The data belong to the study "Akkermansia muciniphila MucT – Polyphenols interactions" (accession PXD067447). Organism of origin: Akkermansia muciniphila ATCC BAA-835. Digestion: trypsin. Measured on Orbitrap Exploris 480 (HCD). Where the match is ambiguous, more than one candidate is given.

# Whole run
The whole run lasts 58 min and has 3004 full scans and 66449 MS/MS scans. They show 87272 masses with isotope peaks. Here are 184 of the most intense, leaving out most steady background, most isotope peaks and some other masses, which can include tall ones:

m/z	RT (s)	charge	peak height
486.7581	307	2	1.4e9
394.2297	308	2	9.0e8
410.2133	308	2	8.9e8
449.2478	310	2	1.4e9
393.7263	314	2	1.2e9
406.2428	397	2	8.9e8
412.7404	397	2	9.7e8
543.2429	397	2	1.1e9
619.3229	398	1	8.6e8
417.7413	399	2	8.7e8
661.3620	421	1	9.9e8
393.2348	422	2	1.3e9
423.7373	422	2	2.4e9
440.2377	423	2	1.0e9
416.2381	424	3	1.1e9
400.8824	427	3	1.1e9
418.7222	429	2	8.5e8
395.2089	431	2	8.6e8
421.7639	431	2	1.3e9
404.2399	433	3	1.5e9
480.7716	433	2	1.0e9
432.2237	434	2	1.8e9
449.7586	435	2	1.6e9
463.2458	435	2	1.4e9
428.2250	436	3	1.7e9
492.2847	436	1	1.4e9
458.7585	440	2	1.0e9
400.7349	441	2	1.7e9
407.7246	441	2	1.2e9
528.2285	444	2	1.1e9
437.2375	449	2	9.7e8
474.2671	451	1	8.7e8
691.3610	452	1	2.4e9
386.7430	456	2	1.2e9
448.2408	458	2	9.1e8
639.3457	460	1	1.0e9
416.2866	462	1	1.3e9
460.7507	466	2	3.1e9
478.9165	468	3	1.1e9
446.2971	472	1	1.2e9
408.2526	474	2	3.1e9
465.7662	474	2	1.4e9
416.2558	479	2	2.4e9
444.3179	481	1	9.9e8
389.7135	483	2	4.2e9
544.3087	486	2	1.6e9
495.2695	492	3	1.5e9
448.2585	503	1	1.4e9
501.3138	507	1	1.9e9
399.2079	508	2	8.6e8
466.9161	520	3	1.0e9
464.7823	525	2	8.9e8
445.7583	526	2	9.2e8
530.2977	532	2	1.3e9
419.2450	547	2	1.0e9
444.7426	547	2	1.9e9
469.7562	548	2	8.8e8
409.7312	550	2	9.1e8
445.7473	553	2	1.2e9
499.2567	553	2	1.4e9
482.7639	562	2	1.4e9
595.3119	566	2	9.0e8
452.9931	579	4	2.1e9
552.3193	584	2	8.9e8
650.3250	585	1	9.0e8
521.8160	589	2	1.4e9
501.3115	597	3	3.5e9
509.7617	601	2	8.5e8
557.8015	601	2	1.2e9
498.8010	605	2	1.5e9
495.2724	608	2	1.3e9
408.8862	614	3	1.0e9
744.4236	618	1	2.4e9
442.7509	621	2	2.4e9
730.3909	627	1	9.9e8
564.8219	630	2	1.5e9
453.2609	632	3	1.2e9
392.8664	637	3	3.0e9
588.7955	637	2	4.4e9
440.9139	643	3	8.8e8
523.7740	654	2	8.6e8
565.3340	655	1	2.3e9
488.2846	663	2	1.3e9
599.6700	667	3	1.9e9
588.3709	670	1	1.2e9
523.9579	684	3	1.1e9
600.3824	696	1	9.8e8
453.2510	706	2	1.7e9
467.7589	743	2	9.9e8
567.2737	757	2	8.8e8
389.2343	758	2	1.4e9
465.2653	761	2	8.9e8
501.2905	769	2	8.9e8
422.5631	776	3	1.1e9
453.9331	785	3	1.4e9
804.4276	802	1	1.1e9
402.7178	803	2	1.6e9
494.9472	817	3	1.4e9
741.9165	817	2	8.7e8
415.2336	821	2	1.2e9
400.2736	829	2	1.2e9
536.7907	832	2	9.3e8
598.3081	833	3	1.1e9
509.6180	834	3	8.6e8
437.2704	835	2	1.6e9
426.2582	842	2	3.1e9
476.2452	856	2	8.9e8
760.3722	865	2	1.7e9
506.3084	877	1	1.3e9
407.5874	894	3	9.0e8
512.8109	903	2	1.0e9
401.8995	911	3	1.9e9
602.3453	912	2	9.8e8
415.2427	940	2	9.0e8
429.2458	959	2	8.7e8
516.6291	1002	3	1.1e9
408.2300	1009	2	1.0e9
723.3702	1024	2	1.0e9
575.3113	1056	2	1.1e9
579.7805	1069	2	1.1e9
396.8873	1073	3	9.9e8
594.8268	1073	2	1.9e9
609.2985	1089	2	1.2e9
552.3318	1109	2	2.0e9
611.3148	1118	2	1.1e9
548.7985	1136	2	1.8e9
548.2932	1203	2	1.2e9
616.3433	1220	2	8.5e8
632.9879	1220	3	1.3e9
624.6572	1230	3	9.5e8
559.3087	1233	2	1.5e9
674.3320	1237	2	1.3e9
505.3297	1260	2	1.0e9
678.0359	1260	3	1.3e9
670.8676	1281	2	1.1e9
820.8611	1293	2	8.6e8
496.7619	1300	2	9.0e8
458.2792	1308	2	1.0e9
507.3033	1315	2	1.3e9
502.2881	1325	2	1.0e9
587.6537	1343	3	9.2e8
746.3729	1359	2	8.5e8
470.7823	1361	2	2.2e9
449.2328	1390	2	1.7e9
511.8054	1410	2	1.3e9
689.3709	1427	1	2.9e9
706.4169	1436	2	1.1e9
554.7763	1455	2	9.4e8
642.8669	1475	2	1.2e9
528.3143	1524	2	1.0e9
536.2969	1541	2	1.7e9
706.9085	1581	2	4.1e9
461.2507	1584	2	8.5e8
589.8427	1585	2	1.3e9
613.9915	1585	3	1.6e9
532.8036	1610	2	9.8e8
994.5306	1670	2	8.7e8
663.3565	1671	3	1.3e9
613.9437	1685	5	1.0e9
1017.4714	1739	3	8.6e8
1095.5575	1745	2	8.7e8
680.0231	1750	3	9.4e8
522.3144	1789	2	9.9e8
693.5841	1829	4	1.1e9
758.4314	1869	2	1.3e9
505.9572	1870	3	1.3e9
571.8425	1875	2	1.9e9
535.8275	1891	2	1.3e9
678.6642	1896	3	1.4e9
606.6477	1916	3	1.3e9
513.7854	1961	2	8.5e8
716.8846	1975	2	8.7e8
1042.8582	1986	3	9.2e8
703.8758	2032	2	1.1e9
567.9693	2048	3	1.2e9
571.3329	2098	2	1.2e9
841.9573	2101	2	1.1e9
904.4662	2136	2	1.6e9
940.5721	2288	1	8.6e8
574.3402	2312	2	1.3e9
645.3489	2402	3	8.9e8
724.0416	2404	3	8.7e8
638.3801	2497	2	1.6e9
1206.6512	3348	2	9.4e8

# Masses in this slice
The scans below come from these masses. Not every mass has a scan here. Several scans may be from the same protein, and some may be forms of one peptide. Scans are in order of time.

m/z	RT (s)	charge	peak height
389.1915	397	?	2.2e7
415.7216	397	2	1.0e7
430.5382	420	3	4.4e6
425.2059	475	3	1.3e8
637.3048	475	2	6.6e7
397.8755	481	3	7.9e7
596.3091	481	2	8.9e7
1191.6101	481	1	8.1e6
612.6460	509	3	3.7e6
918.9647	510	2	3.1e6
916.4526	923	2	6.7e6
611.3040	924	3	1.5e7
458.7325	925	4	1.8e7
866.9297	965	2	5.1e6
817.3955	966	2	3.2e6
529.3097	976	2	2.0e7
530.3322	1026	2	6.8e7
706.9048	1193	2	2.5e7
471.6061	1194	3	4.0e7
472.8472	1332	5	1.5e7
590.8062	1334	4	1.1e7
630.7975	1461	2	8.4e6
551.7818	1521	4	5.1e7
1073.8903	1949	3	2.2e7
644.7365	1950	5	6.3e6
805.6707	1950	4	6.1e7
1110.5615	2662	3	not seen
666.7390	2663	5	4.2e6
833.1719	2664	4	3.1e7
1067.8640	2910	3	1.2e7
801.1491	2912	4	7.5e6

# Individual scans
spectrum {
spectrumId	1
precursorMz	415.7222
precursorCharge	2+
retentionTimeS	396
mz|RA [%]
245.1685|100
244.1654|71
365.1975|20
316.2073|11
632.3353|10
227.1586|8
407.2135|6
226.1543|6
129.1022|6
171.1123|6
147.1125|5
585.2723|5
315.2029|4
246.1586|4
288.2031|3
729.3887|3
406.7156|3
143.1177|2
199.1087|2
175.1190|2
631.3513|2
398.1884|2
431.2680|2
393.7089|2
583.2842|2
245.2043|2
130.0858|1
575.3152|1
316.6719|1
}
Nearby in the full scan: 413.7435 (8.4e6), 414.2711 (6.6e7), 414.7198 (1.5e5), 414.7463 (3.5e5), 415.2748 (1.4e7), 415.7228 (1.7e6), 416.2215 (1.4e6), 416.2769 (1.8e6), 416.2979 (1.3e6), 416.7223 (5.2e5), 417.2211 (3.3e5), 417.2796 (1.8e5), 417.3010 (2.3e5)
Candidate peptides: {"TPGGENKK": 0.80}
Explained peaks:
y1-18	129.1022
y1-17	130.0858
y1	147.1125
a2	171.1123
b2	199.1087
y6^2	316.6719
y7^2	365.1975
precursor-18^2	406.7156
y5	575.3152
PGGENK internal	583.2842
y6	632.3353
y7	729.3887

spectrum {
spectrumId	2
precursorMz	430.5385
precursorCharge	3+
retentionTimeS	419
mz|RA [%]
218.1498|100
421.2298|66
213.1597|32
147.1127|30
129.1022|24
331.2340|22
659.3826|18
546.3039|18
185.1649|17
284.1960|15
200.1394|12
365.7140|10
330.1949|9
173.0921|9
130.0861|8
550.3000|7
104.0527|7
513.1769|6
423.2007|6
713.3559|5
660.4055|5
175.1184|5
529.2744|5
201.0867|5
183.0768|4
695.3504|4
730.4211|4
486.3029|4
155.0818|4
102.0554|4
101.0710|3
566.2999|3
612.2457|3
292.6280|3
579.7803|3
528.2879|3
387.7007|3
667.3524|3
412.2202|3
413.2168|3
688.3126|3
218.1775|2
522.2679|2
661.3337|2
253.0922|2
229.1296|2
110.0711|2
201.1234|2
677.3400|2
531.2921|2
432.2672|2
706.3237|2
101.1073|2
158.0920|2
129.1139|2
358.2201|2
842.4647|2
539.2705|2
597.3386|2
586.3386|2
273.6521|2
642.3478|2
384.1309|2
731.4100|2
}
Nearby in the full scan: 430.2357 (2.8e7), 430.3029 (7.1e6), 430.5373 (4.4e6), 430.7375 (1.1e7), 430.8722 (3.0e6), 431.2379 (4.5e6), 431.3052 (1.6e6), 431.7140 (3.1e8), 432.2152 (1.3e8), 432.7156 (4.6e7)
Candidate peptides: {"MDHEVQGAM(+15.99)KK": 0.90}
Explained peaks:
immonium Q	101.0710
immonium K	101.1073
immonium E	102.0554
immonium M	104.0527
immonium H	110.0711
y1-18	129.1022
y1-17	130.0861
y1	147.1127
b3	384.1309
y5-64	486.3029
b4	513.1769
y9^2	522.2679
y5	550.3000
y10^2	579.7803
b5	612.2457
y6-17	661.3337

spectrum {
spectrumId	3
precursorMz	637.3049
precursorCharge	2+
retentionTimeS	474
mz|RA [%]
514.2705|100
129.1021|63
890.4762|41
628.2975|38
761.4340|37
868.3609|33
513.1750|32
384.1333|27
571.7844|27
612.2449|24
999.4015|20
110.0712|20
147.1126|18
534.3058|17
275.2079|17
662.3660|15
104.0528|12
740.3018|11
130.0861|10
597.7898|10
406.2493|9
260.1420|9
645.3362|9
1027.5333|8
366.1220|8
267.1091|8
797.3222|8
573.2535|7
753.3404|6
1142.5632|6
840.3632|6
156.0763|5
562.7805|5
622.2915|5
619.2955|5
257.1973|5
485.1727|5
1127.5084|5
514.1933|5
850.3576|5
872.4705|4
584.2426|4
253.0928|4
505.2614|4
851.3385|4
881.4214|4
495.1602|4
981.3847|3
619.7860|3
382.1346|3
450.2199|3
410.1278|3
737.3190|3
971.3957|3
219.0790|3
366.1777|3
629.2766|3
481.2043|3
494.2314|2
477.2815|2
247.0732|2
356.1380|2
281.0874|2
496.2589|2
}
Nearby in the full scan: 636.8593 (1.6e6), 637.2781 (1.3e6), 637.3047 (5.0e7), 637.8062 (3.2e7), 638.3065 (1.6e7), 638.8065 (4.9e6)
Compared with scan 2, the neutral mass is about 16.00 Da lighter. Shared peaks include that scan's b3, b4, b5 and y1. Shifted by that mass, divided by the ion's charge: that scan's y5 to 534.3058, y9^2 to 514.2705, y10^2 to 571.7844.
Candidate peptides: {"MDHEVQGAMKK": 0.99}
Explained peaks:
immonium M	104.0528
immonium H	110.0712
y1-18	129.1021
y1-17	130.0861
y1	147.1126
a2	219.0790
b2	247.0732
DH internal	253.0928
y2-18	257.1973
MK internal	260.1420
HE internal	267.1091
y2	275.2079
a3	356.1380
b3-18	366.1220
HEV internal	366.1777
DHE internal	382.1346
b3	384.1333
y3	406.2493
y4	477.2815
DHEV internal	481.2043
HEVQ internal	494.2314
b4-18	495.1602
y9-18^2	505.2614
b4	513.1750
y9^2	514.2705
y5	534.3058
y10-18^2	562.7805
y10^2	571.7844
b5	612.2449
precursor-18^2	628.2975
y6-17	645.3362
y6	662.3660
b6	740.3018
y7	761.4340
b7	797.3222
a8	840.3632
b8-18	850.3576
b8-17	851.3385
b8	868.3609
y8-18	872.4705
y8	890.4762
b9-18	981.3847
b9	999.4015
y9	1027.5333
y10	1142.5632

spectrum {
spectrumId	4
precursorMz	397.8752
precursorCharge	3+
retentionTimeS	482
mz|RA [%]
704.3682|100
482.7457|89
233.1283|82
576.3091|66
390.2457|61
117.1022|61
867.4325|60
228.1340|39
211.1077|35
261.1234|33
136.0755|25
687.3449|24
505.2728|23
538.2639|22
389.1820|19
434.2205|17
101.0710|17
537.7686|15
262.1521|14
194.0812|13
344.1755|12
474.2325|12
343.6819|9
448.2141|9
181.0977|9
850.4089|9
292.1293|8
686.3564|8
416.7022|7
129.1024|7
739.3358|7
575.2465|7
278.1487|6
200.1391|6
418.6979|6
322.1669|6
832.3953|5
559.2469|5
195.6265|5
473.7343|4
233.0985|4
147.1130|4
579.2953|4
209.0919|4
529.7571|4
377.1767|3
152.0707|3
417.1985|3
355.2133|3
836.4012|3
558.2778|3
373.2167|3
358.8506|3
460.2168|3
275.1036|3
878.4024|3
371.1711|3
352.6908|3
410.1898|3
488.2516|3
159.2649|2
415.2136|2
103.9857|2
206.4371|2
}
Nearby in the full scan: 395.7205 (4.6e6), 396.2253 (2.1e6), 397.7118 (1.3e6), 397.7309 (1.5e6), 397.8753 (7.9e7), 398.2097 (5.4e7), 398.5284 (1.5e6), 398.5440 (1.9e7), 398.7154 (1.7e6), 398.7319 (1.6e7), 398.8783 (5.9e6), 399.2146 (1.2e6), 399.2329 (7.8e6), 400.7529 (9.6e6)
Candidate peptides: {"VQPYQADSRK": 0.99}
Explained peaks:
immonium Q	101.0710
y1-18	129.1024
immonium Y	136.0755
y1	147.1130
y3^2	195.6265
a2	200.1391
b2-17	211.1077
b2	228.1340
PY-28 internal	233.1283
PY internal	261.1234
YQ internal	292.1293
y8^3	322.1669
y6-18^2	343.6819
y6-17^2	344.1755
y6^2	352.6908
y3-17	373.2167
QPY internal	389.1820
y3	390.2457
y7^2	434.2205
PYQA internal	460.2168
y8-17^2	474.2325
y8^2	482.7457
b4	488.2516
y4	505.2728
y9-18^2	537.7686
y9-17^2	538.2639
PYQAD internal	575.2465
y5	576.3091
y6-18	686.3564
b6	687.3449
y6	704.3682
y7-17	850.4089
y7	867.4325

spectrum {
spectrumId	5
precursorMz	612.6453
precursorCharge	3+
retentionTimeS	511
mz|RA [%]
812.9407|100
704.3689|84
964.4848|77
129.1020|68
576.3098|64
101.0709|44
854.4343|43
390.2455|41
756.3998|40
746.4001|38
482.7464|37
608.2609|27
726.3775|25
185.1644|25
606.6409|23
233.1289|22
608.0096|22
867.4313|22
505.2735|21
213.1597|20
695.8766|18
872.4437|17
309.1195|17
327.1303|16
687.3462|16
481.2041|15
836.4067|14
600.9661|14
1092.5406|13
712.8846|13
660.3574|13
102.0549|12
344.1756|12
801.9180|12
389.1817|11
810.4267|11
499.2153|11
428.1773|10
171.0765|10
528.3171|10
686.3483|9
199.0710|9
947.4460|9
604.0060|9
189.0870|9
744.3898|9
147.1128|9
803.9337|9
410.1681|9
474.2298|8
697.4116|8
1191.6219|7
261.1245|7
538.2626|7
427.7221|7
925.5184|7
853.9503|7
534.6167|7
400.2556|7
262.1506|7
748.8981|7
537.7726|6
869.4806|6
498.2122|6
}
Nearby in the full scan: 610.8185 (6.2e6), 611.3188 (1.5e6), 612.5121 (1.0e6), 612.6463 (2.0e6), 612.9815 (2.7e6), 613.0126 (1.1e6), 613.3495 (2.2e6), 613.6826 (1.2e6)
Compared with scan 4, the neutral mass is about 644.31 Da heavier. Recurring here: that scan's y1, y3, y4, y5, y6, y7 and y8^2. Shifted by that mass: that scan's b2 to 872.4437 (b8 here).
Candidate peptides: {"ESQTAKVQPYQADSRK": 0.99}
Explained peaks:
immonium Q	101.0709
a1	102.0549
y1-18	129.1020
y1	147.1128
a2	189.0870
b2-18	199.0710
PY-28 internal	233.1289
PY internal	261.1245
b3-18	327.1303
y6-17^2	344.1756
QPY internal	389.1817
y3	390.2455
TAKV internal	400.2556
b8-18^2	427.7221
b4-18	428.1773
y8-17^2	474.2298
y8^2	482.7464
b5-18	499.2153
y4	505.2735
y9-18^2	537.7726
y9-17^2	538.2626
y5	576.3098
precursor-18^3	606.6409
y11^2	660.3574
y6-17	687.3462
y12^2	695.8766
y6	704.3689
b7-18	726.3775
b7	744.3898
y13^2	746.4001
y14-17^2	801.9180
y14^2	810.4267
b15-18^2	836.4067
y15^2	853.9503
b8-18	854.4343
y7	867.4313
b8	872.4437
y8	964.4848
y9	1092.5406
y10	1191.6219

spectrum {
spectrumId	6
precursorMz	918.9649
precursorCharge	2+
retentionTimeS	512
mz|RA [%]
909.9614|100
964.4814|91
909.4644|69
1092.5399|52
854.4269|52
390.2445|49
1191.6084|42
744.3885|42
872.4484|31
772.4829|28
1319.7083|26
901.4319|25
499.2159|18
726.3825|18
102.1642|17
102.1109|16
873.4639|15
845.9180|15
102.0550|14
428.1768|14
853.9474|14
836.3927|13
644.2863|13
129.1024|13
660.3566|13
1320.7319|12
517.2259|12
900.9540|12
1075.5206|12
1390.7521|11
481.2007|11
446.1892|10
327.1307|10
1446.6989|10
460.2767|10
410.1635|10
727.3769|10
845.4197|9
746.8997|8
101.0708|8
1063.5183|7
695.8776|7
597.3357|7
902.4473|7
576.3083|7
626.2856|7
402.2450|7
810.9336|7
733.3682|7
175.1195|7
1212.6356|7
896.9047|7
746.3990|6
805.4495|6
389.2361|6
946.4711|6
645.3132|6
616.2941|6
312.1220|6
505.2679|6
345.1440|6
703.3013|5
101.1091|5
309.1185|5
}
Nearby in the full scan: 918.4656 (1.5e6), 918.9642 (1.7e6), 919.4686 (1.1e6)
Candidate peptides: {"ESQTAKVQPYQADSRK as its M+1 isotope": 0.99}
Explained peaks:
immonium Q	101.0708
a1	102.0550
y1-18	129.1024
b3-18	327.1307
b3	345.1440
y3	390.2445
b4-18	428.1768
b4	446.1892
b5-18	499.2159
y4	505.2679
b5	517.2259
y5	576.3083
b6	645.3132
y11^2	660.3566
y12^2	695.8776
b7-18	726.3825
b7	744.3885
y13^2	746.3990
y13^2 M+1	746.8997
b15-18^2	836.3927
b15^2	845.4197
b15^2 M+1	845.9180
y15^2	853.9474
b8-18	854.4269
b8	872.4484
precursor-18^2	909.4644
precursor-17^2	909.9614
y8-18	946.4711
y8	964.4814
y9-17	1075.5206
y9	1092.5399
y10	1191.6084
y11	1319.7083
y12	1390.7521
b13	1446.6989

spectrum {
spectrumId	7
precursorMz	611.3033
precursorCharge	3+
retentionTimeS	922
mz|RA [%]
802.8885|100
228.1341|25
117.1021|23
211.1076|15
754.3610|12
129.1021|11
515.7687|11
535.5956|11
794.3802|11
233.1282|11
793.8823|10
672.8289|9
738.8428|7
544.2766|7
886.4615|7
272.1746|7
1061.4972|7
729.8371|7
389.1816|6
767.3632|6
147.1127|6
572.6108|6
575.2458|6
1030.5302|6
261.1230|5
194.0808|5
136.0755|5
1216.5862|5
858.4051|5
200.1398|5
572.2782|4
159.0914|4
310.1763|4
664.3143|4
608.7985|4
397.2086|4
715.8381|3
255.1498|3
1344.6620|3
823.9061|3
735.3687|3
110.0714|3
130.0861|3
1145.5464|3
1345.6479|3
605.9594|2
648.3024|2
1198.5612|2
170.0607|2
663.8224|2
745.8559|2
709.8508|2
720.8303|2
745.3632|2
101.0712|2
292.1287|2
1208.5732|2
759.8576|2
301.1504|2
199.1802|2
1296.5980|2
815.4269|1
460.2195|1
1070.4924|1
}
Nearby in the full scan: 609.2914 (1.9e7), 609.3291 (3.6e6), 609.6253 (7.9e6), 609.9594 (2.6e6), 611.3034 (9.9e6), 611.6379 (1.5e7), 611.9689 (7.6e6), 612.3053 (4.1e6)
Against scan 4, the neutral mass is about 640.28 Da heavier. The peaks in common include scan 4's b2 and y1. Moved by the same mass, divided by the ion's charge: scan 4's y3 to 1030.5302 (y8 here), y3^2 to 515.7687 (y8^2 here), y5 to 1216.5862 (y10 here), y6 to 1344.6620 (y11 here), y6^2 to 672.8289 (y11^2 here).
Candidate peptides: {"VQPYQADSRKDFSYK": 0.99}
Explained peaks:
immonium Q	101.0712
y1-18	129.1021
y1-17	130.0861
immonium Y	136.0755
y1	147.1127
a2	200.1398
b2-17	211.1076
b2	228.1341
PY-28 internal	233.1282
PY internal	261.1230
YQ internal	292.1287
y2	310.1763
QPY internal	389.1816
y3	397.2086
PYQA internal	460.2195
y8^2	515.7687
y13^3	535.5956
y4	544.2766
PYQAD internal	575.2458
y10^2	608.7985
y11-18^2	663.8224
y11-17^2	664.3143
y11^2	672.8289
y12-18^2	745.3632
y12^2	754.3610
y13-18^2	793.8823
y13-17^2	794.3802
y13^2	802.8885
y14-17^2	858.4051
y8	1030.5302
y10	1216.5862
y11	1344.6620

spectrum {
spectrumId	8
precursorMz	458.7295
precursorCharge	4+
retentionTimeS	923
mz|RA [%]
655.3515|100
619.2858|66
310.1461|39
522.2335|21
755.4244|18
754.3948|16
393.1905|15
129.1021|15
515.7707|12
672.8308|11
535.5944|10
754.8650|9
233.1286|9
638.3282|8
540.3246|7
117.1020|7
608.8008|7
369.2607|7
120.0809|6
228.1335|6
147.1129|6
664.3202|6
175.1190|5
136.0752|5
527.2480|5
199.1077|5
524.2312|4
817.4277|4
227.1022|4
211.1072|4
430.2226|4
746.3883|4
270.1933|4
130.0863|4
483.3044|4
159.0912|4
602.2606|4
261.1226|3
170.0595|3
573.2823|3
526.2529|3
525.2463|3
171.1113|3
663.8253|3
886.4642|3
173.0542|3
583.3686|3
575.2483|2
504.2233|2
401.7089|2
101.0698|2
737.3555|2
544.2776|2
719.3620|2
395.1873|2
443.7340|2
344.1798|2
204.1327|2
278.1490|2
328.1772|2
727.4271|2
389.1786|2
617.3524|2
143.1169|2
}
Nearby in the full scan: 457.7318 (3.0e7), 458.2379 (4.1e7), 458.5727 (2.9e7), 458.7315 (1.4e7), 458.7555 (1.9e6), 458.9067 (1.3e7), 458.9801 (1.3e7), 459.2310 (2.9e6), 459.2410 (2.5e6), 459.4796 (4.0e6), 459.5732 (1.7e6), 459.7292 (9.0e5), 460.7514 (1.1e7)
The same neutral mass as scan 7, in a different charge state and at about the same time. The peaks in common include scan 7's b2, y1, y4, y8^2, y10^2, y11^2 and y13^3.
Candidate peptides: {"VQPYQADSRKDFSYK": 0.99}
Explained peaks:
immonium Q	101.0698
immonium F	120.0809
y1-18	129.1021
y1-17	130.0863
immonium Y	136.0752
y1	147.1129
y3^2	199.1077
b2-17	211.1072
b2	228.1335
y8^3	344.1798
y8^2	515.7707
y4-17	527.2480
y13^3	535.5944
y4	544.2776
y9^2	573.2823
y10^2	608.8008
y11-18^2	663.8253
y11-17^2	664.3202
y11^2	672.8308
Looks chimeric with: RIVNGDVPESMR/3 at m/z 458.24, with y1 175.1190, b2 270.1933, b3 369.2607, y3 393.1905, b4 483.3044, y4 522.2335, b5 540.3246, y5 619.2858, b6 655.3515

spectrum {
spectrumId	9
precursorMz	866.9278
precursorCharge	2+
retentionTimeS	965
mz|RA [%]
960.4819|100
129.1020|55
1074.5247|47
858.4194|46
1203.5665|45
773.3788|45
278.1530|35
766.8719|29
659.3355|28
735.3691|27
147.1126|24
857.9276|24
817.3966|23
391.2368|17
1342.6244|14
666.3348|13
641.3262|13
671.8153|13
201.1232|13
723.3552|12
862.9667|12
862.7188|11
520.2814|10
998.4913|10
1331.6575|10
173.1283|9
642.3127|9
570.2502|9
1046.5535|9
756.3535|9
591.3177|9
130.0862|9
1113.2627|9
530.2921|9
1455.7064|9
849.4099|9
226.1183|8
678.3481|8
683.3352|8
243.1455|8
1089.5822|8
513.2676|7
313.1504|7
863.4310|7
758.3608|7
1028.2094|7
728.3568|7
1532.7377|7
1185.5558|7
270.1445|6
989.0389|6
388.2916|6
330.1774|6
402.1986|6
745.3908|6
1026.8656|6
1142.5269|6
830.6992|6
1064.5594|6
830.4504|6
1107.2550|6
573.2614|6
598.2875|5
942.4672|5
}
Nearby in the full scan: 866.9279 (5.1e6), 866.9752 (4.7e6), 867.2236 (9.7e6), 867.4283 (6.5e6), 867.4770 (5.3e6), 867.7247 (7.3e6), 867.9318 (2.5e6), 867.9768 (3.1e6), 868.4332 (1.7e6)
Candidate peptides: {"VTSNKENPQGSAEIMK": 0.99}
Explained peaks:
y1-18	129.1020
y1-17	130.0862
y1	147.1126
a2	173.1283
b2	201.1232
PQ internal	226.1183
NK internal	243.1455
b3-18	270.1445
y2	278.1530
SNK internal	330.1774
y3	391.2368
b4	402.1986
b5-17	513.2676
y4	520.2814
b5	530.2921
PQGSAE internal	570.2502
y5	591.3177
b12-18^2	598.2875
b6-18	641.3262
b6-17	642.3127
b6	659.3355
y12^2	666.3348
b13^2	671.8153
y6	678.3481
y13^2	723.3552
b14^2	728.3568
y7	735.3691
b7-17	756.3535
y14-17^2	758.3608
y14^2	766.8719
b7	773.3788
y15^2	817.3966
precursor-18^2	857.9276
precursor-17^2	858.4194
y8	863.4310
y9-18	942.4672
y9	960.4819
b9	998.4913
y10	1074.5247
y11-18	1185.5558
y11	1203.5665
y12	1331.6575
b13	1342.6244
b14	1455.7064
y14	1532.7377

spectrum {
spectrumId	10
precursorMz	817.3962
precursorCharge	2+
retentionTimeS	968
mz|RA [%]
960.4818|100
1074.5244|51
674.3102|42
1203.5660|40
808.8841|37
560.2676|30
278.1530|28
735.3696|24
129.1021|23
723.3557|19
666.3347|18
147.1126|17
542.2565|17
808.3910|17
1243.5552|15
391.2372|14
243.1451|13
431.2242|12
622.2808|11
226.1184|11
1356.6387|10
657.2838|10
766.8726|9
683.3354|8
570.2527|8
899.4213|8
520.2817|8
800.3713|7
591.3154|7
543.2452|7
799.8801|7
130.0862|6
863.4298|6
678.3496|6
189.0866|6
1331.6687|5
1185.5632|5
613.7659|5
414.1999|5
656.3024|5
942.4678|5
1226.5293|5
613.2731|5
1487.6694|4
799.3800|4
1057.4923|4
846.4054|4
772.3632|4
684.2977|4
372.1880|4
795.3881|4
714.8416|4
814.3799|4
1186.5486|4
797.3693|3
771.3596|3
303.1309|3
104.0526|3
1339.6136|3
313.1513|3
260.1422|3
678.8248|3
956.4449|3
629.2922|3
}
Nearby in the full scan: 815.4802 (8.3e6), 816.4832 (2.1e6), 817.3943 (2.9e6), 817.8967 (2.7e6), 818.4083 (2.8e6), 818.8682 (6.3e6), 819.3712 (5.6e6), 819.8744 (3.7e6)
Against scan 9, the neutral mass is about 99.06 Da lighter. The two peak together, so the shorter may have broken off the longer in the ion source. The peaks in common include scan 9's y8, y9, y10, y11, y12, y12^2, y13^2 and y14^2. Shifted by that mass: that scan's b4 to 303.1309 (b3 here), b5 to 431.2242 (b4 here), b6 to 560.2676 (b5 here), b7 to 674.3102 (b6 here), b9 to 899.4213 (b8 here).
Candidate peptides: {"TSNKENPQGSAEIMK": 0.99}
Explained peaks:
immonium M	104.0526
y1-18	129.1021
y1-17	130.0862
y1	147.1126
b2	189.0866
PQ internal	226.1184
NK internal	243.1451
y2-18	260.1422
y2	278.1530
b3	303.1309
NKE internal	372.1880
y3	391.2372
b4-17	414.1999
b4	431.2242
y4	520.2817
b5-18	542.2565
b5-17	543.2452
b5	560.2676
PQGSAE internal	570.2527
y5	591.3154
b12-18^2	613.2731
b12-17^2	613.7659
b12^2	622.2808
b6-18	656.3024
b6-17	657.2838
y12^2	666.3347
b6	674.3102
y6	678.3496
b13^2	678.8248
y13-17^2	714.8416
y13^2	723.3557
y7	735.3696
y14^2	766.8726
b7	771.3596
precursor-18^2	808.3910
precursor-17^2	808.8841
y8-17	846.4054
y8	863.4298
b8	899.4213
y9-18	942.4678
b9	956.4449
y9	960.4818
y10-17	1057.4923
y10	1074.5244
y11-18	1185.5632
y11-17	1186.5486
y11	1203.5660
b12-17	1226.5293
b12	1243.5552
y12	1331.6687
b13-17	1339.6136
b13	1356.6387
b14	1487.6694

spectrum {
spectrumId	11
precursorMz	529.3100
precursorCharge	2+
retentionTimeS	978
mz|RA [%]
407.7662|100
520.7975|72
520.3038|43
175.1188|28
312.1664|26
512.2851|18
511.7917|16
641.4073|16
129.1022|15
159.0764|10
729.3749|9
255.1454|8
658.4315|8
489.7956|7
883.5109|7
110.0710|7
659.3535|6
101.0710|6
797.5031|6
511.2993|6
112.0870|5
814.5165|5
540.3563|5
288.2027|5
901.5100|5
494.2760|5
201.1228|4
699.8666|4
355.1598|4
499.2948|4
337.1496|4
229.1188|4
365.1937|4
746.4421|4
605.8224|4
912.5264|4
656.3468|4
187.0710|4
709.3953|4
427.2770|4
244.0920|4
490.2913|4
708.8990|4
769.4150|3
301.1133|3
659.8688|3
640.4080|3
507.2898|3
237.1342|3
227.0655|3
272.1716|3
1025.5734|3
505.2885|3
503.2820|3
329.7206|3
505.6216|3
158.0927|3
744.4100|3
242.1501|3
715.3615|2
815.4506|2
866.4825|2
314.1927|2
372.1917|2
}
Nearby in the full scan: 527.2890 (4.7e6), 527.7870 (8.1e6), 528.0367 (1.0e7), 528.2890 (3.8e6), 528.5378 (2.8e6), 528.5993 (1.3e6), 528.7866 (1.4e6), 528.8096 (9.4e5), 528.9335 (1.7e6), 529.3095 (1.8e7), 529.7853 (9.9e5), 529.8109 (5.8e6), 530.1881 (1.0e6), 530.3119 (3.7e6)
Candidate peptides: {"QDGVTLLRR": 0.98}
Explained peaks:
a1	101.0710
immonium R-17	112.0870
y1-17	158.0927
y1	175.1188
VT internal	201.1228
b2-17	227.0655
b2	244.0920
b3	301.1133
y2-17	314.1927
y5^2	329.7206
y7^2	407.7662
y3-17	427.2770
precursor-18^2	520.3038
precursor-17^2	520.7975
y4-17	540.3563
y5-17	641.4073
y5	658.4315
b7-18	709.3953
y7-17	797.5031
y7	814.5165
b8-17	866.4825
y8-17	912.5264

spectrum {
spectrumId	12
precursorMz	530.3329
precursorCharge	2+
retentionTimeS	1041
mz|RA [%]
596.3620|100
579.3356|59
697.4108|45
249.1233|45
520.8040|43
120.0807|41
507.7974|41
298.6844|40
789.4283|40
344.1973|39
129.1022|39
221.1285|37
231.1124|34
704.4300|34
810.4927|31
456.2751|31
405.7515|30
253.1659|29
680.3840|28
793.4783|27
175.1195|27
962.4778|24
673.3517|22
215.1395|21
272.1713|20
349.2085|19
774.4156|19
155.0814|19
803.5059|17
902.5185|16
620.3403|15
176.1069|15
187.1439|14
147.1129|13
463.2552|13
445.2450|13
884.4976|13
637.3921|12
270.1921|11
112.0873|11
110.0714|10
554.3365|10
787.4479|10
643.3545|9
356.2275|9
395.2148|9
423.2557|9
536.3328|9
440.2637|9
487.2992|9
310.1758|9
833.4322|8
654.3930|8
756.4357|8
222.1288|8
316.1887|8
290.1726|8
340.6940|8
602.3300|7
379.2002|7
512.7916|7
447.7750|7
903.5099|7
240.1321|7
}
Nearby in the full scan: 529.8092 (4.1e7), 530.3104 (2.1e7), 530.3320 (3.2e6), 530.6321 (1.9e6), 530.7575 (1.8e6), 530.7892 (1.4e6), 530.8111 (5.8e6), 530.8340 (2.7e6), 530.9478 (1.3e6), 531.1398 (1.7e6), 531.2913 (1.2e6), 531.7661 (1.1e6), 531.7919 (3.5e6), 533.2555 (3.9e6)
Candidate peptides: {"KQVPAILYK": 0.90}
Explained peaks:
y1-18	129.1022
y1	147.1129
b2-17	240.1321
y2	310.1758
b3	356.2275
y3	423.2557
b6	637.3921
y6	704.4300
y7	803.5059

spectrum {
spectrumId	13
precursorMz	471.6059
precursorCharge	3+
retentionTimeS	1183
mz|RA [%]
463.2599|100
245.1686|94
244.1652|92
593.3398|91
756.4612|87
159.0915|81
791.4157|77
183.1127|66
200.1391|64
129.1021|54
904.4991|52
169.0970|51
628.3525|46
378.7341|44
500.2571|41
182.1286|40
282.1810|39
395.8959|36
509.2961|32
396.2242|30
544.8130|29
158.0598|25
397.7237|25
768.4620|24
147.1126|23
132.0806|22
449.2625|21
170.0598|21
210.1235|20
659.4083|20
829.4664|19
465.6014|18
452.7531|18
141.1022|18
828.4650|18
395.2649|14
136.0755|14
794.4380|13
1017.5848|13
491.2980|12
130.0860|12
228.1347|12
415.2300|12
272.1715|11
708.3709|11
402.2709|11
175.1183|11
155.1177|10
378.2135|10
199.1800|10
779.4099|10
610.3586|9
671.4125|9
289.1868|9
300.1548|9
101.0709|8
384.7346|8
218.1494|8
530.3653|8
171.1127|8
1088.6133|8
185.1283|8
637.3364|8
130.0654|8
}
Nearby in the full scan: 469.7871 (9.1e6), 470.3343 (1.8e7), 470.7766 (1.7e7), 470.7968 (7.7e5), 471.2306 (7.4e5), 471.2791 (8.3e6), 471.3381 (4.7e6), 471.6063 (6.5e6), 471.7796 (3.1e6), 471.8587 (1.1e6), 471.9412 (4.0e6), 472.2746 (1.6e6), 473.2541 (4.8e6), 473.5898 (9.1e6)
Candidate peptides: {"QVPAILYKNNPR": 0.99}
Explained peaks:
a1	101.0709
immonium Y	136.0755
y1	175.1183
a2	200.1391
b2-18	210.1235
b2	228.1347
y2	272.1715
PAI internal	282.1810
b4-18	378.2135
PAIL internal	395.2649
y10^3	395.8959
b4	396.2242
y7^2	452.7531
precursor-18^3	465.6014
b5-18	491.2980
y4	500.2571
y8^2	509.2961
y9^2	544.8130
y10^2	593.3398
y5	628.3525
y6	791.4157
y7	904.4991
y8	1017.5848
y9	1088.6133

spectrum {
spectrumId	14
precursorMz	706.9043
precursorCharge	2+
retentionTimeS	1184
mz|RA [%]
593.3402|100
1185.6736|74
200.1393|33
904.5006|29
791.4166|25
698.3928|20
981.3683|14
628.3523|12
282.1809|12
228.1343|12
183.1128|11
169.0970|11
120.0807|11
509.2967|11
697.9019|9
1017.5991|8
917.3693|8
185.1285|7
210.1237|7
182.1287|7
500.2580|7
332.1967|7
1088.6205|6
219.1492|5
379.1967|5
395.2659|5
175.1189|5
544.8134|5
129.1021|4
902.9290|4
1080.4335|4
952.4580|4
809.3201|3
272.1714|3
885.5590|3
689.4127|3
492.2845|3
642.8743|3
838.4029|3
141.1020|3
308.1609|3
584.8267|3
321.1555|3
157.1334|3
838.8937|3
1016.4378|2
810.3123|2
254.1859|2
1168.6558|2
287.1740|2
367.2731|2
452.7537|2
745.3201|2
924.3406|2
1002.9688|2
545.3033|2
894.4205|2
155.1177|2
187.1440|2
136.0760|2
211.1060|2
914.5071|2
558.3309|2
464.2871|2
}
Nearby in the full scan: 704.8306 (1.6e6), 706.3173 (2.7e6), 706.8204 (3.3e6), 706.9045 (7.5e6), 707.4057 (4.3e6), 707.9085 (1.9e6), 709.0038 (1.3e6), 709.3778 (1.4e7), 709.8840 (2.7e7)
The same neutral mass as scan 13, at another charge and at about the same time. Recurring here: scan 13's y5, y6, y7, y7^2, y8^2, y9, y9^2 and y10^2.
Candidate peptides: {"QVPAILYKNNPR": 0.99}
Explained peaks:
immonium Y	136.0760
PA-28 internal	141.1020
AI-28 internal	157.1334
PA internal	169.0970
y1	175.1189
AI internal	185.1285
a2	200.1393
b2-18	210.1237
b2-17	211.1060
b2	228.1343
y2	272.1714
PAI internal	282.1809
b3-17	308.1609
b4-17	379.1967
PAIL internal	395.2659
y7^2	452.7537
b5-17	492.2845
y4	500.2580
y8^2	509.2967
y9^2	544.8134
PAILY internal	558.3309
y10-17^2	584.8267
y10^2	593.3402
y5	628.3523
y11^2	642.8743
precursor-18^2	697.9019
precursor-17^2	698.3928
y6	791.4166
y7	904.5006
y9	1088.6205
y10-17	1168.6558
y10	1185.6736

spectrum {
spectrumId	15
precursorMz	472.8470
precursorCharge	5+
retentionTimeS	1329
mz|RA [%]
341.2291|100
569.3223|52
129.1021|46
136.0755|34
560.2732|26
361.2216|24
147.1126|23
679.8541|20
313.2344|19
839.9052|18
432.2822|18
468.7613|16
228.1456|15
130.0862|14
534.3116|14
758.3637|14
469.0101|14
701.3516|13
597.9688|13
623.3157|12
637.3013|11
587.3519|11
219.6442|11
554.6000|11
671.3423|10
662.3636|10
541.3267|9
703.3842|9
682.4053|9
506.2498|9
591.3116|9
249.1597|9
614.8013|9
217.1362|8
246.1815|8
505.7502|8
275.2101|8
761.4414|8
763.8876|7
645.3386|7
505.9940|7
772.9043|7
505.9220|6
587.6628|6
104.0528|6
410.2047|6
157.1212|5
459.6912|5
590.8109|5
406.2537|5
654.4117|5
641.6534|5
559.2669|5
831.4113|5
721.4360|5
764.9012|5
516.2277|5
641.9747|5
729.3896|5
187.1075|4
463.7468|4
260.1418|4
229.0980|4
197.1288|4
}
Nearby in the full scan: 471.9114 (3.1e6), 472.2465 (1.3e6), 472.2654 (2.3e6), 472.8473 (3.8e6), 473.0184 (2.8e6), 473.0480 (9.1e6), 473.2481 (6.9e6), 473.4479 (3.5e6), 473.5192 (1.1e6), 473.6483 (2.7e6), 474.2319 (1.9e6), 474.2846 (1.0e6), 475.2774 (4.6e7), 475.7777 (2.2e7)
Relative to scan 3, the neutral mass is about 1086.60 Da heavier. Recurring here: that scan's y1, y2, y3, y5, y6 and y7.
Candidate peptides: {"RAIPMIYNKMDHEVQGAMKK": 0.99}
Explained peaks:
immonium M	104.0528
y1-18	129.1021
y1-17	130.0862
immonium Y	136.0755
y1	147.1126
b4^2	219.6442
b2	228.1456
KM internal	260.1418
y2	275.2101
a3	313.2344
b3	341.2291
y3	406.2537
y9-17^2	505.7502
y13^3	505.9220
y9-17^2 M+1	506.2498
y5	534.3116
a5	541.3267
y14^3	560.2732
b5	569.3223
y15^3	597.9688
y11^2	637.3013
y16^3	641.6534
y6-17	645.3386
a6	654.4117
y6	662.3636
b6	682.4053
y12^2	701.3516
y13^2	758.3637
y7	761.4414
y14^2	839.9052

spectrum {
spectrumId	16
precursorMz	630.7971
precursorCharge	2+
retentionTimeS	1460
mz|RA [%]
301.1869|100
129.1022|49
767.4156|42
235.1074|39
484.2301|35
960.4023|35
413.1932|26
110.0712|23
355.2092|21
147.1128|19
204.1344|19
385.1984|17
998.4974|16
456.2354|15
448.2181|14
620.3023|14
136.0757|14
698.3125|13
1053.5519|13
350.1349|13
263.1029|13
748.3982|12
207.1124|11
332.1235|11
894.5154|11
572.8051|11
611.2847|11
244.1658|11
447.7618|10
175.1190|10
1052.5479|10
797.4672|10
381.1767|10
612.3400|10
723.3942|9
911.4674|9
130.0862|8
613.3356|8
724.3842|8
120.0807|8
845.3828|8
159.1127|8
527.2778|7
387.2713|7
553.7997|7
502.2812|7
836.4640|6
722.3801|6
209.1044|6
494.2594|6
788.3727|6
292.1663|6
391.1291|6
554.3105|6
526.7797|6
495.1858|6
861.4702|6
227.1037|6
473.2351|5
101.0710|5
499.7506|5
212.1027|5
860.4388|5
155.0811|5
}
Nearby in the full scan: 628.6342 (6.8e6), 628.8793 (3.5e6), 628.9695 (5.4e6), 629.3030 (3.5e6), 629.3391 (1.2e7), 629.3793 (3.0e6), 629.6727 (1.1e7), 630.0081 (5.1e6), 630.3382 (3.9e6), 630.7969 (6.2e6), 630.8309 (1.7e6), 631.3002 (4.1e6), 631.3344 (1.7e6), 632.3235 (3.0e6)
Candidate peptides: {"DFSYKFGDPGK": 0.99}
Explained peaks:
immonium F	120.0807
y1-18	129.1022
y1-17	130.0862
immonium Y	136.0757
y1	147.1128
PG internal	155.0811
y2	204.1344
a2	235.1074
b2	263.1029
YK internal	292.1663
y3	301.1869
b3-18	332.1235
b3	350.1349
KFGD internal	448.2181
y8^2	456.2354
y5	473.2351
b4-18	495.1858
y9^2	499.7506
y6	620.3023
y7	748.3982
b7	845.3828
y8	911.4674
b8	960.4023
y9	998.4974

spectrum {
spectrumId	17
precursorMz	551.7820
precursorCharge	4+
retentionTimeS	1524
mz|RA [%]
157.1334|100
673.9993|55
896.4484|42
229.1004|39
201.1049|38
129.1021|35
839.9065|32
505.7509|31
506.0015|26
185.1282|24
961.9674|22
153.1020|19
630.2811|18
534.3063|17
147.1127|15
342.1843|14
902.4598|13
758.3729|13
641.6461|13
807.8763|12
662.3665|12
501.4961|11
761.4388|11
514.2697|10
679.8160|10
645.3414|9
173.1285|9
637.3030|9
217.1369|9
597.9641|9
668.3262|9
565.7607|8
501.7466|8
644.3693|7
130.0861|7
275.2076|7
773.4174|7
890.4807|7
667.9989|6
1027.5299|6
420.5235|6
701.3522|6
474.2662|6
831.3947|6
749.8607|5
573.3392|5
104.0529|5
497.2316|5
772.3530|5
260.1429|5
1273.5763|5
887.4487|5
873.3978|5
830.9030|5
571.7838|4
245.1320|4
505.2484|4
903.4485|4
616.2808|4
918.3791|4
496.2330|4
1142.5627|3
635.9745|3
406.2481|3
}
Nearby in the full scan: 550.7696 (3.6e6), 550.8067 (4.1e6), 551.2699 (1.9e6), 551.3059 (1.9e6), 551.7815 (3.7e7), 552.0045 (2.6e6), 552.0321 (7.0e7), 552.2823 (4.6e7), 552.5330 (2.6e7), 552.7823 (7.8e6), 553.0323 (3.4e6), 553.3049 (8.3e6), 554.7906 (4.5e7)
Against scan 15, the neutral mass is about 156.10 Da lighter. The peaks in common include scan 15's y6, y7, y11^2, y12^2, y13^2, y14^2, y15^3 and y16^3. Shifted by that mass: scan 15's b3 to 185.1282 (b2 here).
Candidate peptides: {"AIPMIYNKMDHEVQGAMKK": 0.99}
Explained peaks:
immonium M	104.0529
y1-18	129.1021
y1-17	130.0861
y1	147.1127
a2	157.1334
b2	185.1282
PM-28 internal	201.1049
MI-28 internal	217.1369
PM internal	229.1004
MI internal	245.1320
KM internal	260.1429
y2	275.2076
IPM internal	342.1843
y3	406.2481
PMIY internal	505.2484
y17^4	505.7509
y17^4 M+1	506.0015
y9^2	514.2697
y5	534.3063
y10^2	571.7838
y15^3	597.9641
y11^2	637.3030
y16^3	641.6461
y6-17	645.3414
y6	662.3665
y17^3	673.9993
y12^2	701.3522
y13-17^2	749.8607
y13^2	758.3729
y7	761.4388
y14-18^2	830.9030
y14-17^2	831.3947
y14^2	839.9065
y15-18^2	887.4487
y8	890.4807
y15^2	896.4484
y16^2	961.9674
y9	1027.5299
y10	1142.5627
Looks chimeric with: SLEEAVELGR/2 at m/z 551.79, with y4 474.2662, y5 573.3392, y6 644.3693, y7 773.4174, y8 902.4598

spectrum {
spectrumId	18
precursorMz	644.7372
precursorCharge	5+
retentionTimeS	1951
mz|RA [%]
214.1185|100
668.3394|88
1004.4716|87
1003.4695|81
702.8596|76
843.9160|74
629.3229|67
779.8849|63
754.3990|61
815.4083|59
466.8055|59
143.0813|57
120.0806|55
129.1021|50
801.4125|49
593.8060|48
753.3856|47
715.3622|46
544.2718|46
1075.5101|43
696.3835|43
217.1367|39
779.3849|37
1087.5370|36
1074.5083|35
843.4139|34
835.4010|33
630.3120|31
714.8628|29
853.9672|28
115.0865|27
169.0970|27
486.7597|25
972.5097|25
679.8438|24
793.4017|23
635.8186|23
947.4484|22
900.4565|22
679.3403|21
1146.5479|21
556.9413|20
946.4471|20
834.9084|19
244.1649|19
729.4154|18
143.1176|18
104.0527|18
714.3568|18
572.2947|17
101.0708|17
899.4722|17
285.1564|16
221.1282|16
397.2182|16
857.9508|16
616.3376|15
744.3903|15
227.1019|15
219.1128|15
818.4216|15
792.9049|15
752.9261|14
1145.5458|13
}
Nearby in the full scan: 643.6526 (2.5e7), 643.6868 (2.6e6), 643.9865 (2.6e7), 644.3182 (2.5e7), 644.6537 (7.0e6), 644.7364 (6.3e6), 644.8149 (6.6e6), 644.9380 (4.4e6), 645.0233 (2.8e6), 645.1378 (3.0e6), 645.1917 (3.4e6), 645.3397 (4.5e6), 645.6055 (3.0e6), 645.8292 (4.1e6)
Candidate peptides: {"VNLKPTEFDKDSINITFAVDGGELSRPEK": 0.90}
Explained peaks:
immonium F	120.0806
y1-18	129.1021
b2	214.1185
y9^2	486.7597
y10^2	544.2718
y11^2	593.8060
y5	616.3376
y12^2	629.3229
b11-17^2	635.8186
b12-17^2	679.3403
b12-17^2 M+1	679.8438
y13^2	702.8596
b13^2	744.3903
y14^2	753.3856
b14-17^2	792.9049
b14-17^2 M+1	793.4017
b14^2	801.4125
b15^2	857.9508
b16-18^2	899.4722
y9	972.5097
y10	1087.5370
Looks chimeric with: AAAAGMFPGGYFK/2 at m/z 644.32, with b2 143.0813, b4 285.1564, y6 668.3394, y7 815.4083, y8 946.4471, y9 1003.4695, y10 1074.5083, y11 1145.5458

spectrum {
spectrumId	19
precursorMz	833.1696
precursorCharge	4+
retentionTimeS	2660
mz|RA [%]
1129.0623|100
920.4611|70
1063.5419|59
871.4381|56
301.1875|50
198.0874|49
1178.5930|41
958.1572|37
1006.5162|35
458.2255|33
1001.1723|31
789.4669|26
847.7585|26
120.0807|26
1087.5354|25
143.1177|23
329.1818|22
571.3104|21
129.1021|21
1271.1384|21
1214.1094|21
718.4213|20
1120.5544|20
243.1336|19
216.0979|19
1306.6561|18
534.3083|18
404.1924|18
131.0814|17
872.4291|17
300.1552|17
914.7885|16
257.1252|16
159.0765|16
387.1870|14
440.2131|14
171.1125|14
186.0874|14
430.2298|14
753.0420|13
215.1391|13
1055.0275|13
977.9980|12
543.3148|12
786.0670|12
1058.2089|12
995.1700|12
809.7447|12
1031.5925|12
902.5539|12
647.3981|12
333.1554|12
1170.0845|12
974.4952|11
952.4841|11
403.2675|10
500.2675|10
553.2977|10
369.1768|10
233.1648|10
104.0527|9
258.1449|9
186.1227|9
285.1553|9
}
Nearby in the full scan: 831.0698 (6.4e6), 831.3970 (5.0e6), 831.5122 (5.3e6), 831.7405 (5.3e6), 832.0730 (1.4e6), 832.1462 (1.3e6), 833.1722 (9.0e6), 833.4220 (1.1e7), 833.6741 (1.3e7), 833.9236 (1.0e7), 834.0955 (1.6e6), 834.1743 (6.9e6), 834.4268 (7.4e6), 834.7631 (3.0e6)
Candidate peptides: {"ASGLELFANAVMNGGGLKDHSNDELAAIMAGKK": 0.99}
Explained peaks:
immonium M	104.0527
immonium F	120.0807
y1-18	129.1021
a2	131.0814
GL-28 internal	143.1177
b2	159.0765
GL internal	171.1125
AN internal	186.0874
GK internal	186.1227
b3-18	198.0874
LE-28 internal	215.1391
b3	216.0979
LE internal	243.1336
ANA internal	257.1252
SGL internal	258.1449
NAV internal	285.1553
GLE internal	300.1552
a4	301.1875
b4	329.1818
FAN internal	333.1554
SGLE internal	387.1870
y4	403.2675
FANA internal	404.1924
a5	430.2298
b5-18	440.2131
b5	458.2255
y5	534.3083
a6	543.3148
b6-18	553.2977
b6	571.3104
y6	647.3981
y7	718.4213
y22^3	753.0420
y23^3	786.0670
y8	789.4669
y24^3	809.7447
y25^3	847.7585
y26^3	871.4381
y9	902.5539
y27^3	920.4611
y28^3	958.1572
b10	974.4952
y19^2	977.9980
y29^3	1001.1723
y20^2	1006.5162
y10	1031.5925
y21-17^2	1055.0275
y21^2	1063.5419
y22-17^2	1120.5544
y22^2	1129.0623
y23-17^2	1170.0845
y23^2	1178.5930
y24^2	1214.1094
y25^2	1271.1384
y26^2	1306.6561

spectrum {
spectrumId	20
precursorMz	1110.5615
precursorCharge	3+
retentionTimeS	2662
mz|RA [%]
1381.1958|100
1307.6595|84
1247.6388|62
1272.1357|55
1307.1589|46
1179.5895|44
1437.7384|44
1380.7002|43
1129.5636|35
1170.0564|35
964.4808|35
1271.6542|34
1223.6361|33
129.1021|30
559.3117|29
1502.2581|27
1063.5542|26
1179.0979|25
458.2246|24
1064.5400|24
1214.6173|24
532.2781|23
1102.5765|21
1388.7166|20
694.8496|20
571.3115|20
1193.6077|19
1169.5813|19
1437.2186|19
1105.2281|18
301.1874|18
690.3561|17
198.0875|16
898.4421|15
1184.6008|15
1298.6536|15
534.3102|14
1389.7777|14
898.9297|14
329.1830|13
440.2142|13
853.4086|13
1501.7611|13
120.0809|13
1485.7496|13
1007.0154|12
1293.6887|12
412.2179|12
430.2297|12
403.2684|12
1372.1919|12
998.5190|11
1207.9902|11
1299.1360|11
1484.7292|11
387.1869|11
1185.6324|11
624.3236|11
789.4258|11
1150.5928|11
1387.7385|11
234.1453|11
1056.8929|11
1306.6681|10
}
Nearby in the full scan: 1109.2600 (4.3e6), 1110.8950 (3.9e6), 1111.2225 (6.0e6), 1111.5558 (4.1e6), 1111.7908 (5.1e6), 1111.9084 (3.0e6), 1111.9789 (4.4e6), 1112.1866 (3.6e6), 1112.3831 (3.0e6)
The same neutral mass as scan 19, at another charge and at about the same time. Recurring here: that scan's b4, b5, b6, y4, y5, y21^2 and y26^2.
Candidate peptides: {"ASGLELFANAVMNGGGLKDHSNDELAAIMAGKK": 0.90}
Explained peaks:
immonium F	120.0809
y1-18	129.1021
b3-18	198.0875
a4	301.1874
b4	329.1830
y4	403.2684
a5	430.2297
b5-18	440.2142
b5	458.2246
y5	534.3102
b6	571.3115
b8	789.4258
y21^2	1063.5542
y23-18^2	1169.5813
y23-17^2	1170.0564
y26^2	1306.6681
y14	1484.7292

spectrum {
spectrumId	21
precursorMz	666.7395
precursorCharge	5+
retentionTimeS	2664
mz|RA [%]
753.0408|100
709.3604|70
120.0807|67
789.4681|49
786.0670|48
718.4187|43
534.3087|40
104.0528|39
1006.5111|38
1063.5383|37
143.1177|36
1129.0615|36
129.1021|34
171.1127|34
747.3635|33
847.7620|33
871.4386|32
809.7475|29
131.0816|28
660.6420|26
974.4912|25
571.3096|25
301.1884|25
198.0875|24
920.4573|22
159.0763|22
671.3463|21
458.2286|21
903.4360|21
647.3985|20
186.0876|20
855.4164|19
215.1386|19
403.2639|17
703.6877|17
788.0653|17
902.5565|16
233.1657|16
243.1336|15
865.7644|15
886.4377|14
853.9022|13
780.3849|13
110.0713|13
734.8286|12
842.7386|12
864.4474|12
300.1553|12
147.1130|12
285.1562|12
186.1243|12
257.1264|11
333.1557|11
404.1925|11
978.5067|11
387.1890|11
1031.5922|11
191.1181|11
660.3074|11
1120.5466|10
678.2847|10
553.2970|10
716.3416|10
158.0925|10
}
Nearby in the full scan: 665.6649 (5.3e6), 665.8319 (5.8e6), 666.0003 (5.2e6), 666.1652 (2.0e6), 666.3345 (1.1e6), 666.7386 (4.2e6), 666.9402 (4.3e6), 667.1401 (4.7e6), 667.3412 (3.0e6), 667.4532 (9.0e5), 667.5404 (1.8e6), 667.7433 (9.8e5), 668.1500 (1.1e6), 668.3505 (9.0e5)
Same neutral mass as scan 20, at another charge and at about the same time. Shared peaks include scan 20's b5, b6, y4, y5 and y21^2.
Candidate peptides: {"ASGLELFANAVMNGGGLKDHSNDELAAIMAGKK": 0.99}
Explained peaks:
immonium M	104.0528
immonium H	110.0713
immonium F	120.0807
y1-18	129.1021
a2	131.0816
GL-28 internal	143.1177
y1	147.1130
AN-28 internal	158.0925
b2	159.0763
GL internal	171.1127
AN internal	186.0876
GK internal	186.1243
b3-18	198.0875
LE-28 internal	215.1386
LE internal	243.1336
ANA internal	257.1264
NAV internal	285.1562
GLE internal	300.1553
FAN internal	333.1557
SGLE internal	387.1890
y4	403.2639
FANA internal	404.1925
b5	458.2286
y5	534.3087
b6-18	553.2970
b6	571.3096
y6	647.3985
y20^3	671.3463
y21^3	709.3604
y7	718.4187
y22^3	753.0408
y23^3	786.0670
y8	789.4681
y24^3	809.7475
y25^3	847.7620
y16^2	864.4474
y26^3	871.4386
b9-17	886.4377
y9	902.5565
y27^3	920.4573
b10	974.4912
y20^2	1006.5111
y10	1031.5922
y21^2	1063.5383
y22-17^2	1120.5466
y22^2	1129.0615

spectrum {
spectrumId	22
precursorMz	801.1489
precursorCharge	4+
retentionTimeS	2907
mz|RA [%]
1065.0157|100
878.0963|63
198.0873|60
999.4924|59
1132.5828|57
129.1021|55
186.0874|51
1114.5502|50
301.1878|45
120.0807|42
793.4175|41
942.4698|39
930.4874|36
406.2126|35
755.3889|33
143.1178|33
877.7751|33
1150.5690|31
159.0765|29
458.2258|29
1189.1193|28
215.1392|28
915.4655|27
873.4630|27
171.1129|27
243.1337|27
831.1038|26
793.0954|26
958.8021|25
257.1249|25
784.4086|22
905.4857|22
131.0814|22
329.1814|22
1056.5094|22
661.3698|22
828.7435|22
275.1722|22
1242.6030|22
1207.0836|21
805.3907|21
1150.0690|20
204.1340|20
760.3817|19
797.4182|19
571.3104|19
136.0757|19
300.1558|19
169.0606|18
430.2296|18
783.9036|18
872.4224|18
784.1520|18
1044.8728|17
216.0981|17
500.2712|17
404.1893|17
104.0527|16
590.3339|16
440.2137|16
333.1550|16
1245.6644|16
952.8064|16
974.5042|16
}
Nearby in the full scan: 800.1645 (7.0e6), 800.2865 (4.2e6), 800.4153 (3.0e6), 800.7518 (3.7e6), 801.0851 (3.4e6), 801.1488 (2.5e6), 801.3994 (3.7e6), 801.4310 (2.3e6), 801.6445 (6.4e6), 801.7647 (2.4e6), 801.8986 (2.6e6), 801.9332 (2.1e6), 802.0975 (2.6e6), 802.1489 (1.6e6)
Against scan 19, this peptide measures about 128.08 Da lighter. Shared peaks include scan 19's b2, b3, b4, b5, b6 and b10. Moved by the same mass, divided by the ion's charge: scan 19's y7 to 590.3339 (y6 here), y8 to 661.3698 (y7 here), y20^2 to 942.4698 (y19^2 here), y21^2 to 999.4924 (y20^2 here), y22^2 to 1065.0157 (y21^2 here).
Candidate peptides: {"ASGLELFANAVMNGGGLKDHSNDELAAIMAGK": 0.99}
Explained peaks:
immonium M	104.0527
immonium F	120.0807
y1-18	129.1021
a2	131.0814
GL-28 internal	143.1178
b2	159.0765
GL internal	171.1129
AN internal	186.0874
b3-18	198.0873
y2	204.1340
LE-28 internal	215.1392
b3	216.0981
LE internal	243.1337
ANA internal	257.1249
y3	275.1722
GLE internal	300.1558
a4	301.1878
b4	329.1814
FAN internal	333.1550
y4	406.2126
a5	430.2296
b5-18	440.2137
b5	458.2258
b6	571.3104
y6	590.3339
y7	661.3698
y25^3	828.7435
y26^3	877.7751
y27^3	915.4655
y19^2	942.4698
b10	974.5042
y20^2	999.4924
y21-17^2	1056.5094
y21^2	1065.0157
y22^2	1114.5502
y11	1132.5828
y23^2	1150.0690
y23^2 M+1	1150.5690
y24^2	1207.0836
y25^2	1242.6030

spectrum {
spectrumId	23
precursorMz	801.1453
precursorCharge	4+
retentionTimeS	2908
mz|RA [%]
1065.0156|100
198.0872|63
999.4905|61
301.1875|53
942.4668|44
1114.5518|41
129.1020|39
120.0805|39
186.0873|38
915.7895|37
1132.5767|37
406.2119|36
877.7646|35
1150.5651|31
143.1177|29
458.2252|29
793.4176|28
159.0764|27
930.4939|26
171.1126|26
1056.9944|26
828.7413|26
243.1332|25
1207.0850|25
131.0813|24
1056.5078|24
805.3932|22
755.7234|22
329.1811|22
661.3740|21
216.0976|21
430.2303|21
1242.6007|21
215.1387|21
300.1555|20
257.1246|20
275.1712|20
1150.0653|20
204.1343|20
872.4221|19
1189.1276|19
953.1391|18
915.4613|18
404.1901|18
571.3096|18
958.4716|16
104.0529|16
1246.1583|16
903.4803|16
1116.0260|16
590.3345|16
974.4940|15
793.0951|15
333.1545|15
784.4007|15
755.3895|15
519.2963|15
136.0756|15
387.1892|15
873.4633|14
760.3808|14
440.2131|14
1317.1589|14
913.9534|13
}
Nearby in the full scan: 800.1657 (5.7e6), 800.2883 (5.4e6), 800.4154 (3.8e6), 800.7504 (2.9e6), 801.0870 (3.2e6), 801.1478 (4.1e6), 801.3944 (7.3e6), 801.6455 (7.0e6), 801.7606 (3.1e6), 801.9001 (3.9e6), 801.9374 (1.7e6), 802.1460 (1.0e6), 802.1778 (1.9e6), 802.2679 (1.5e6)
The same precursor as scan 22 and at about the same time. Recurring here: that scan's y21^2, y22^2, y23^2, y24^2, y25^2, y25^3, y26^3 and y27^3.
Candidate peptides: {"ASGLELFANAVMNGGGLKDHSNDELAAIMAGK": 0.99}
Explained peaks:
immonium M	104.0529
immonium F	120.0805
y1-18	129.1020
a2	131.0813
GL-28 internal	143.1177
b2	159.0764
GL internal	171.1126
AN internal	186.0873
b3-18	198.0872
y2	204.1343
LE-28 internal	215.1387
b3	216.0976
LE internal	243.1332
ANA internal	257.1246
y3	275.1712
GLE internal	300.1555
a4	301.1875
b4	329.1811
FAN internal	333.1545
SGLE internal	387.1892
FANA internal	404.1901
y4	406.2119
a5	430.2303
b5-18	440.2131
b5	458.2252
y5	519.2963
b6	571.3096
y6	590.3345
y7	661.3740
y25^3	828.7413
y26^3	877.7646
y18^2	913.9534
y27^3	915.4613
y27^3 M+1	915.7895
y19^2	942.4668
y28^3	958.4716
b10	974.4940
y20^2	999.4905
y21-17^2	1056.5078
y21^2	1065.0156
y22^2	1114.5518
y11	1132.5767
y23^2	1150.0653
y23^2 M+1	1150.5651
y24^2	1207.0850
y25^2	1242.6007

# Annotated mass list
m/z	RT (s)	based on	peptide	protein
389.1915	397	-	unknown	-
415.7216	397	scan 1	TPGGENKK (uncertain)	Peptidase M16 domain protein (B2UPD6), if the peptide is right
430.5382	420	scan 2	MDHEVQGAM(+15.99)KK	Peptidase M16 domain protein (B2UPD6)
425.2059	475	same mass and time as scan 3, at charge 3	MDHEVQGAMKK	Peptidase M16 domain protein (B2UPD6)
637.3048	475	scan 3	MDHEVQGAMKK	Peptidase M16 domain protein (B2UPD6)
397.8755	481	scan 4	VQPYQADSRK	Peptidase M16 domain protein (B2UPD6)
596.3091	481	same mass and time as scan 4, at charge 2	VQPYQADSRK	Peptidase M16 domain protein (B2UPD6)
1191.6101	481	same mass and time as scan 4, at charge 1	VQPYQADSRK	Peptidase M16 domain protein (B2UPD6)
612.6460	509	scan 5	ESQTAKVQPYQADSRK	Peptidase M16 domain protein (B2UPD6)
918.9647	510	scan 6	ESQTAKVQPYQADSRK as its M+1 isotope	Peptidase M16 domain protein (B2UPD6)
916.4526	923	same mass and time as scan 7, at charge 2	VQPYQADSRKDFSYK	Peptidase M16 domain protein (B2UPD6)
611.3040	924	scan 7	VQPYQADSRKDFSYK	Peptidase M16 domain protein (B2UPD6)
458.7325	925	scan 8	VQPYQADSRKDFSYK	Peptidase M16 domain protein (B2UPD6)
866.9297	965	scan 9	VTSNKENPQGSAEIMK	Peptidase M16 domain protein (B2UPD6)
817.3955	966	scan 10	TSNKENPQGSAEIMK	Peptidase M16 domain protein (B2UPD6)
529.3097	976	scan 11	QDGVTLLRR	Peptidase M16 domain protein (B2UPD6)
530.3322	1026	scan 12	KQVPAILYK	Peptidase M16 domain protein (B2UPD6)
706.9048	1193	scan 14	QVPAILYKNNPR	Peptidase M16 domain protein (B2UPD6)
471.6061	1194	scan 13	QVPAILYKNNPR	Peptidase M16 domain protein (B2UPD6)
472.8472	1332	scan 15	RAIPMIYNKMDHEVQGAMKK	Peptidase M16 domain protein (B2UPD6)
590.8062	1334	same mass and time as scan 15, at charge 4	RAIPMIYNKMDHEVQGAMKK	Peptidase M16 domain protein (B2UPD6)
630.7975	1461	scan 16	DFSYKFGDPGK	Peptidase M16 domain protein (B2UPD6)
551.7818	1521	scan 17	AIPMIYNKMDHEVQGAMKK	Peptidase M16 domain protein (B2UPD6)
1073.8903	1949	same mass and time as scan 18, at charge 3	VNLKPTEFDKDSINITFAVDGGELSRPEK	Peptidase M16 domain protein (B2UPD6)
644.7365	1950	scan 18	VNLKPTEFDKDSINITFAVDGGELSRPEK	Peptidase M16 domain protein (B2UPD6)
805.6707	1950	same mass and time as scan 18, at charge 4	VNLKPTEFDKDSINITFAVDGGELSRPEK	Peptidase M16 domain protein (B2UPD6)
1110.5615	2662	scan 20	ASGLELFANAVMNGGGLKDHSNDELAAIMAGKK	Peptidase M16 domain protein (B2UPD6)
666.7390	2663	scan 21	ASGLELFANAVMNGGGLKDHSNDELAAIMAGKK	Peptidase M16 domain protein (B2UPD6)
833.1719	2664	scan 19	ASGLELFANAVMNGGGLKDHSNDELAAIMAGKK	Peptidase M16 domain protein (B2UPD6)
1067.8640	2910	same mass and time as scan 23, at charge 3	ASGLELFANAVMNGGGLKDHSNDELAAIMAGK	Peptidase M16 domain protein (B2UPD6)
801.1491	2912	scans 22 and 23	ASGLELFANAVMNGGGLKDHSNDELAAIMAGK	Peptidase M16 domain protein (B2UPD6)

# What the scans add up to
- Scans 2, 3, 4, 5, 6, 7, 8, 9, 10, 11, 12, 13, 14, 15, 16, 17, 18, 19, 20, 21, 22 and 23: 15 peptides of Peptidase M16 domain protein (Amuc_0576, B2UPD6). These scans cover residues 440-455, 459-485, 508-569 and 610-649 of its 1442 residues. Scan 1 may belong here too.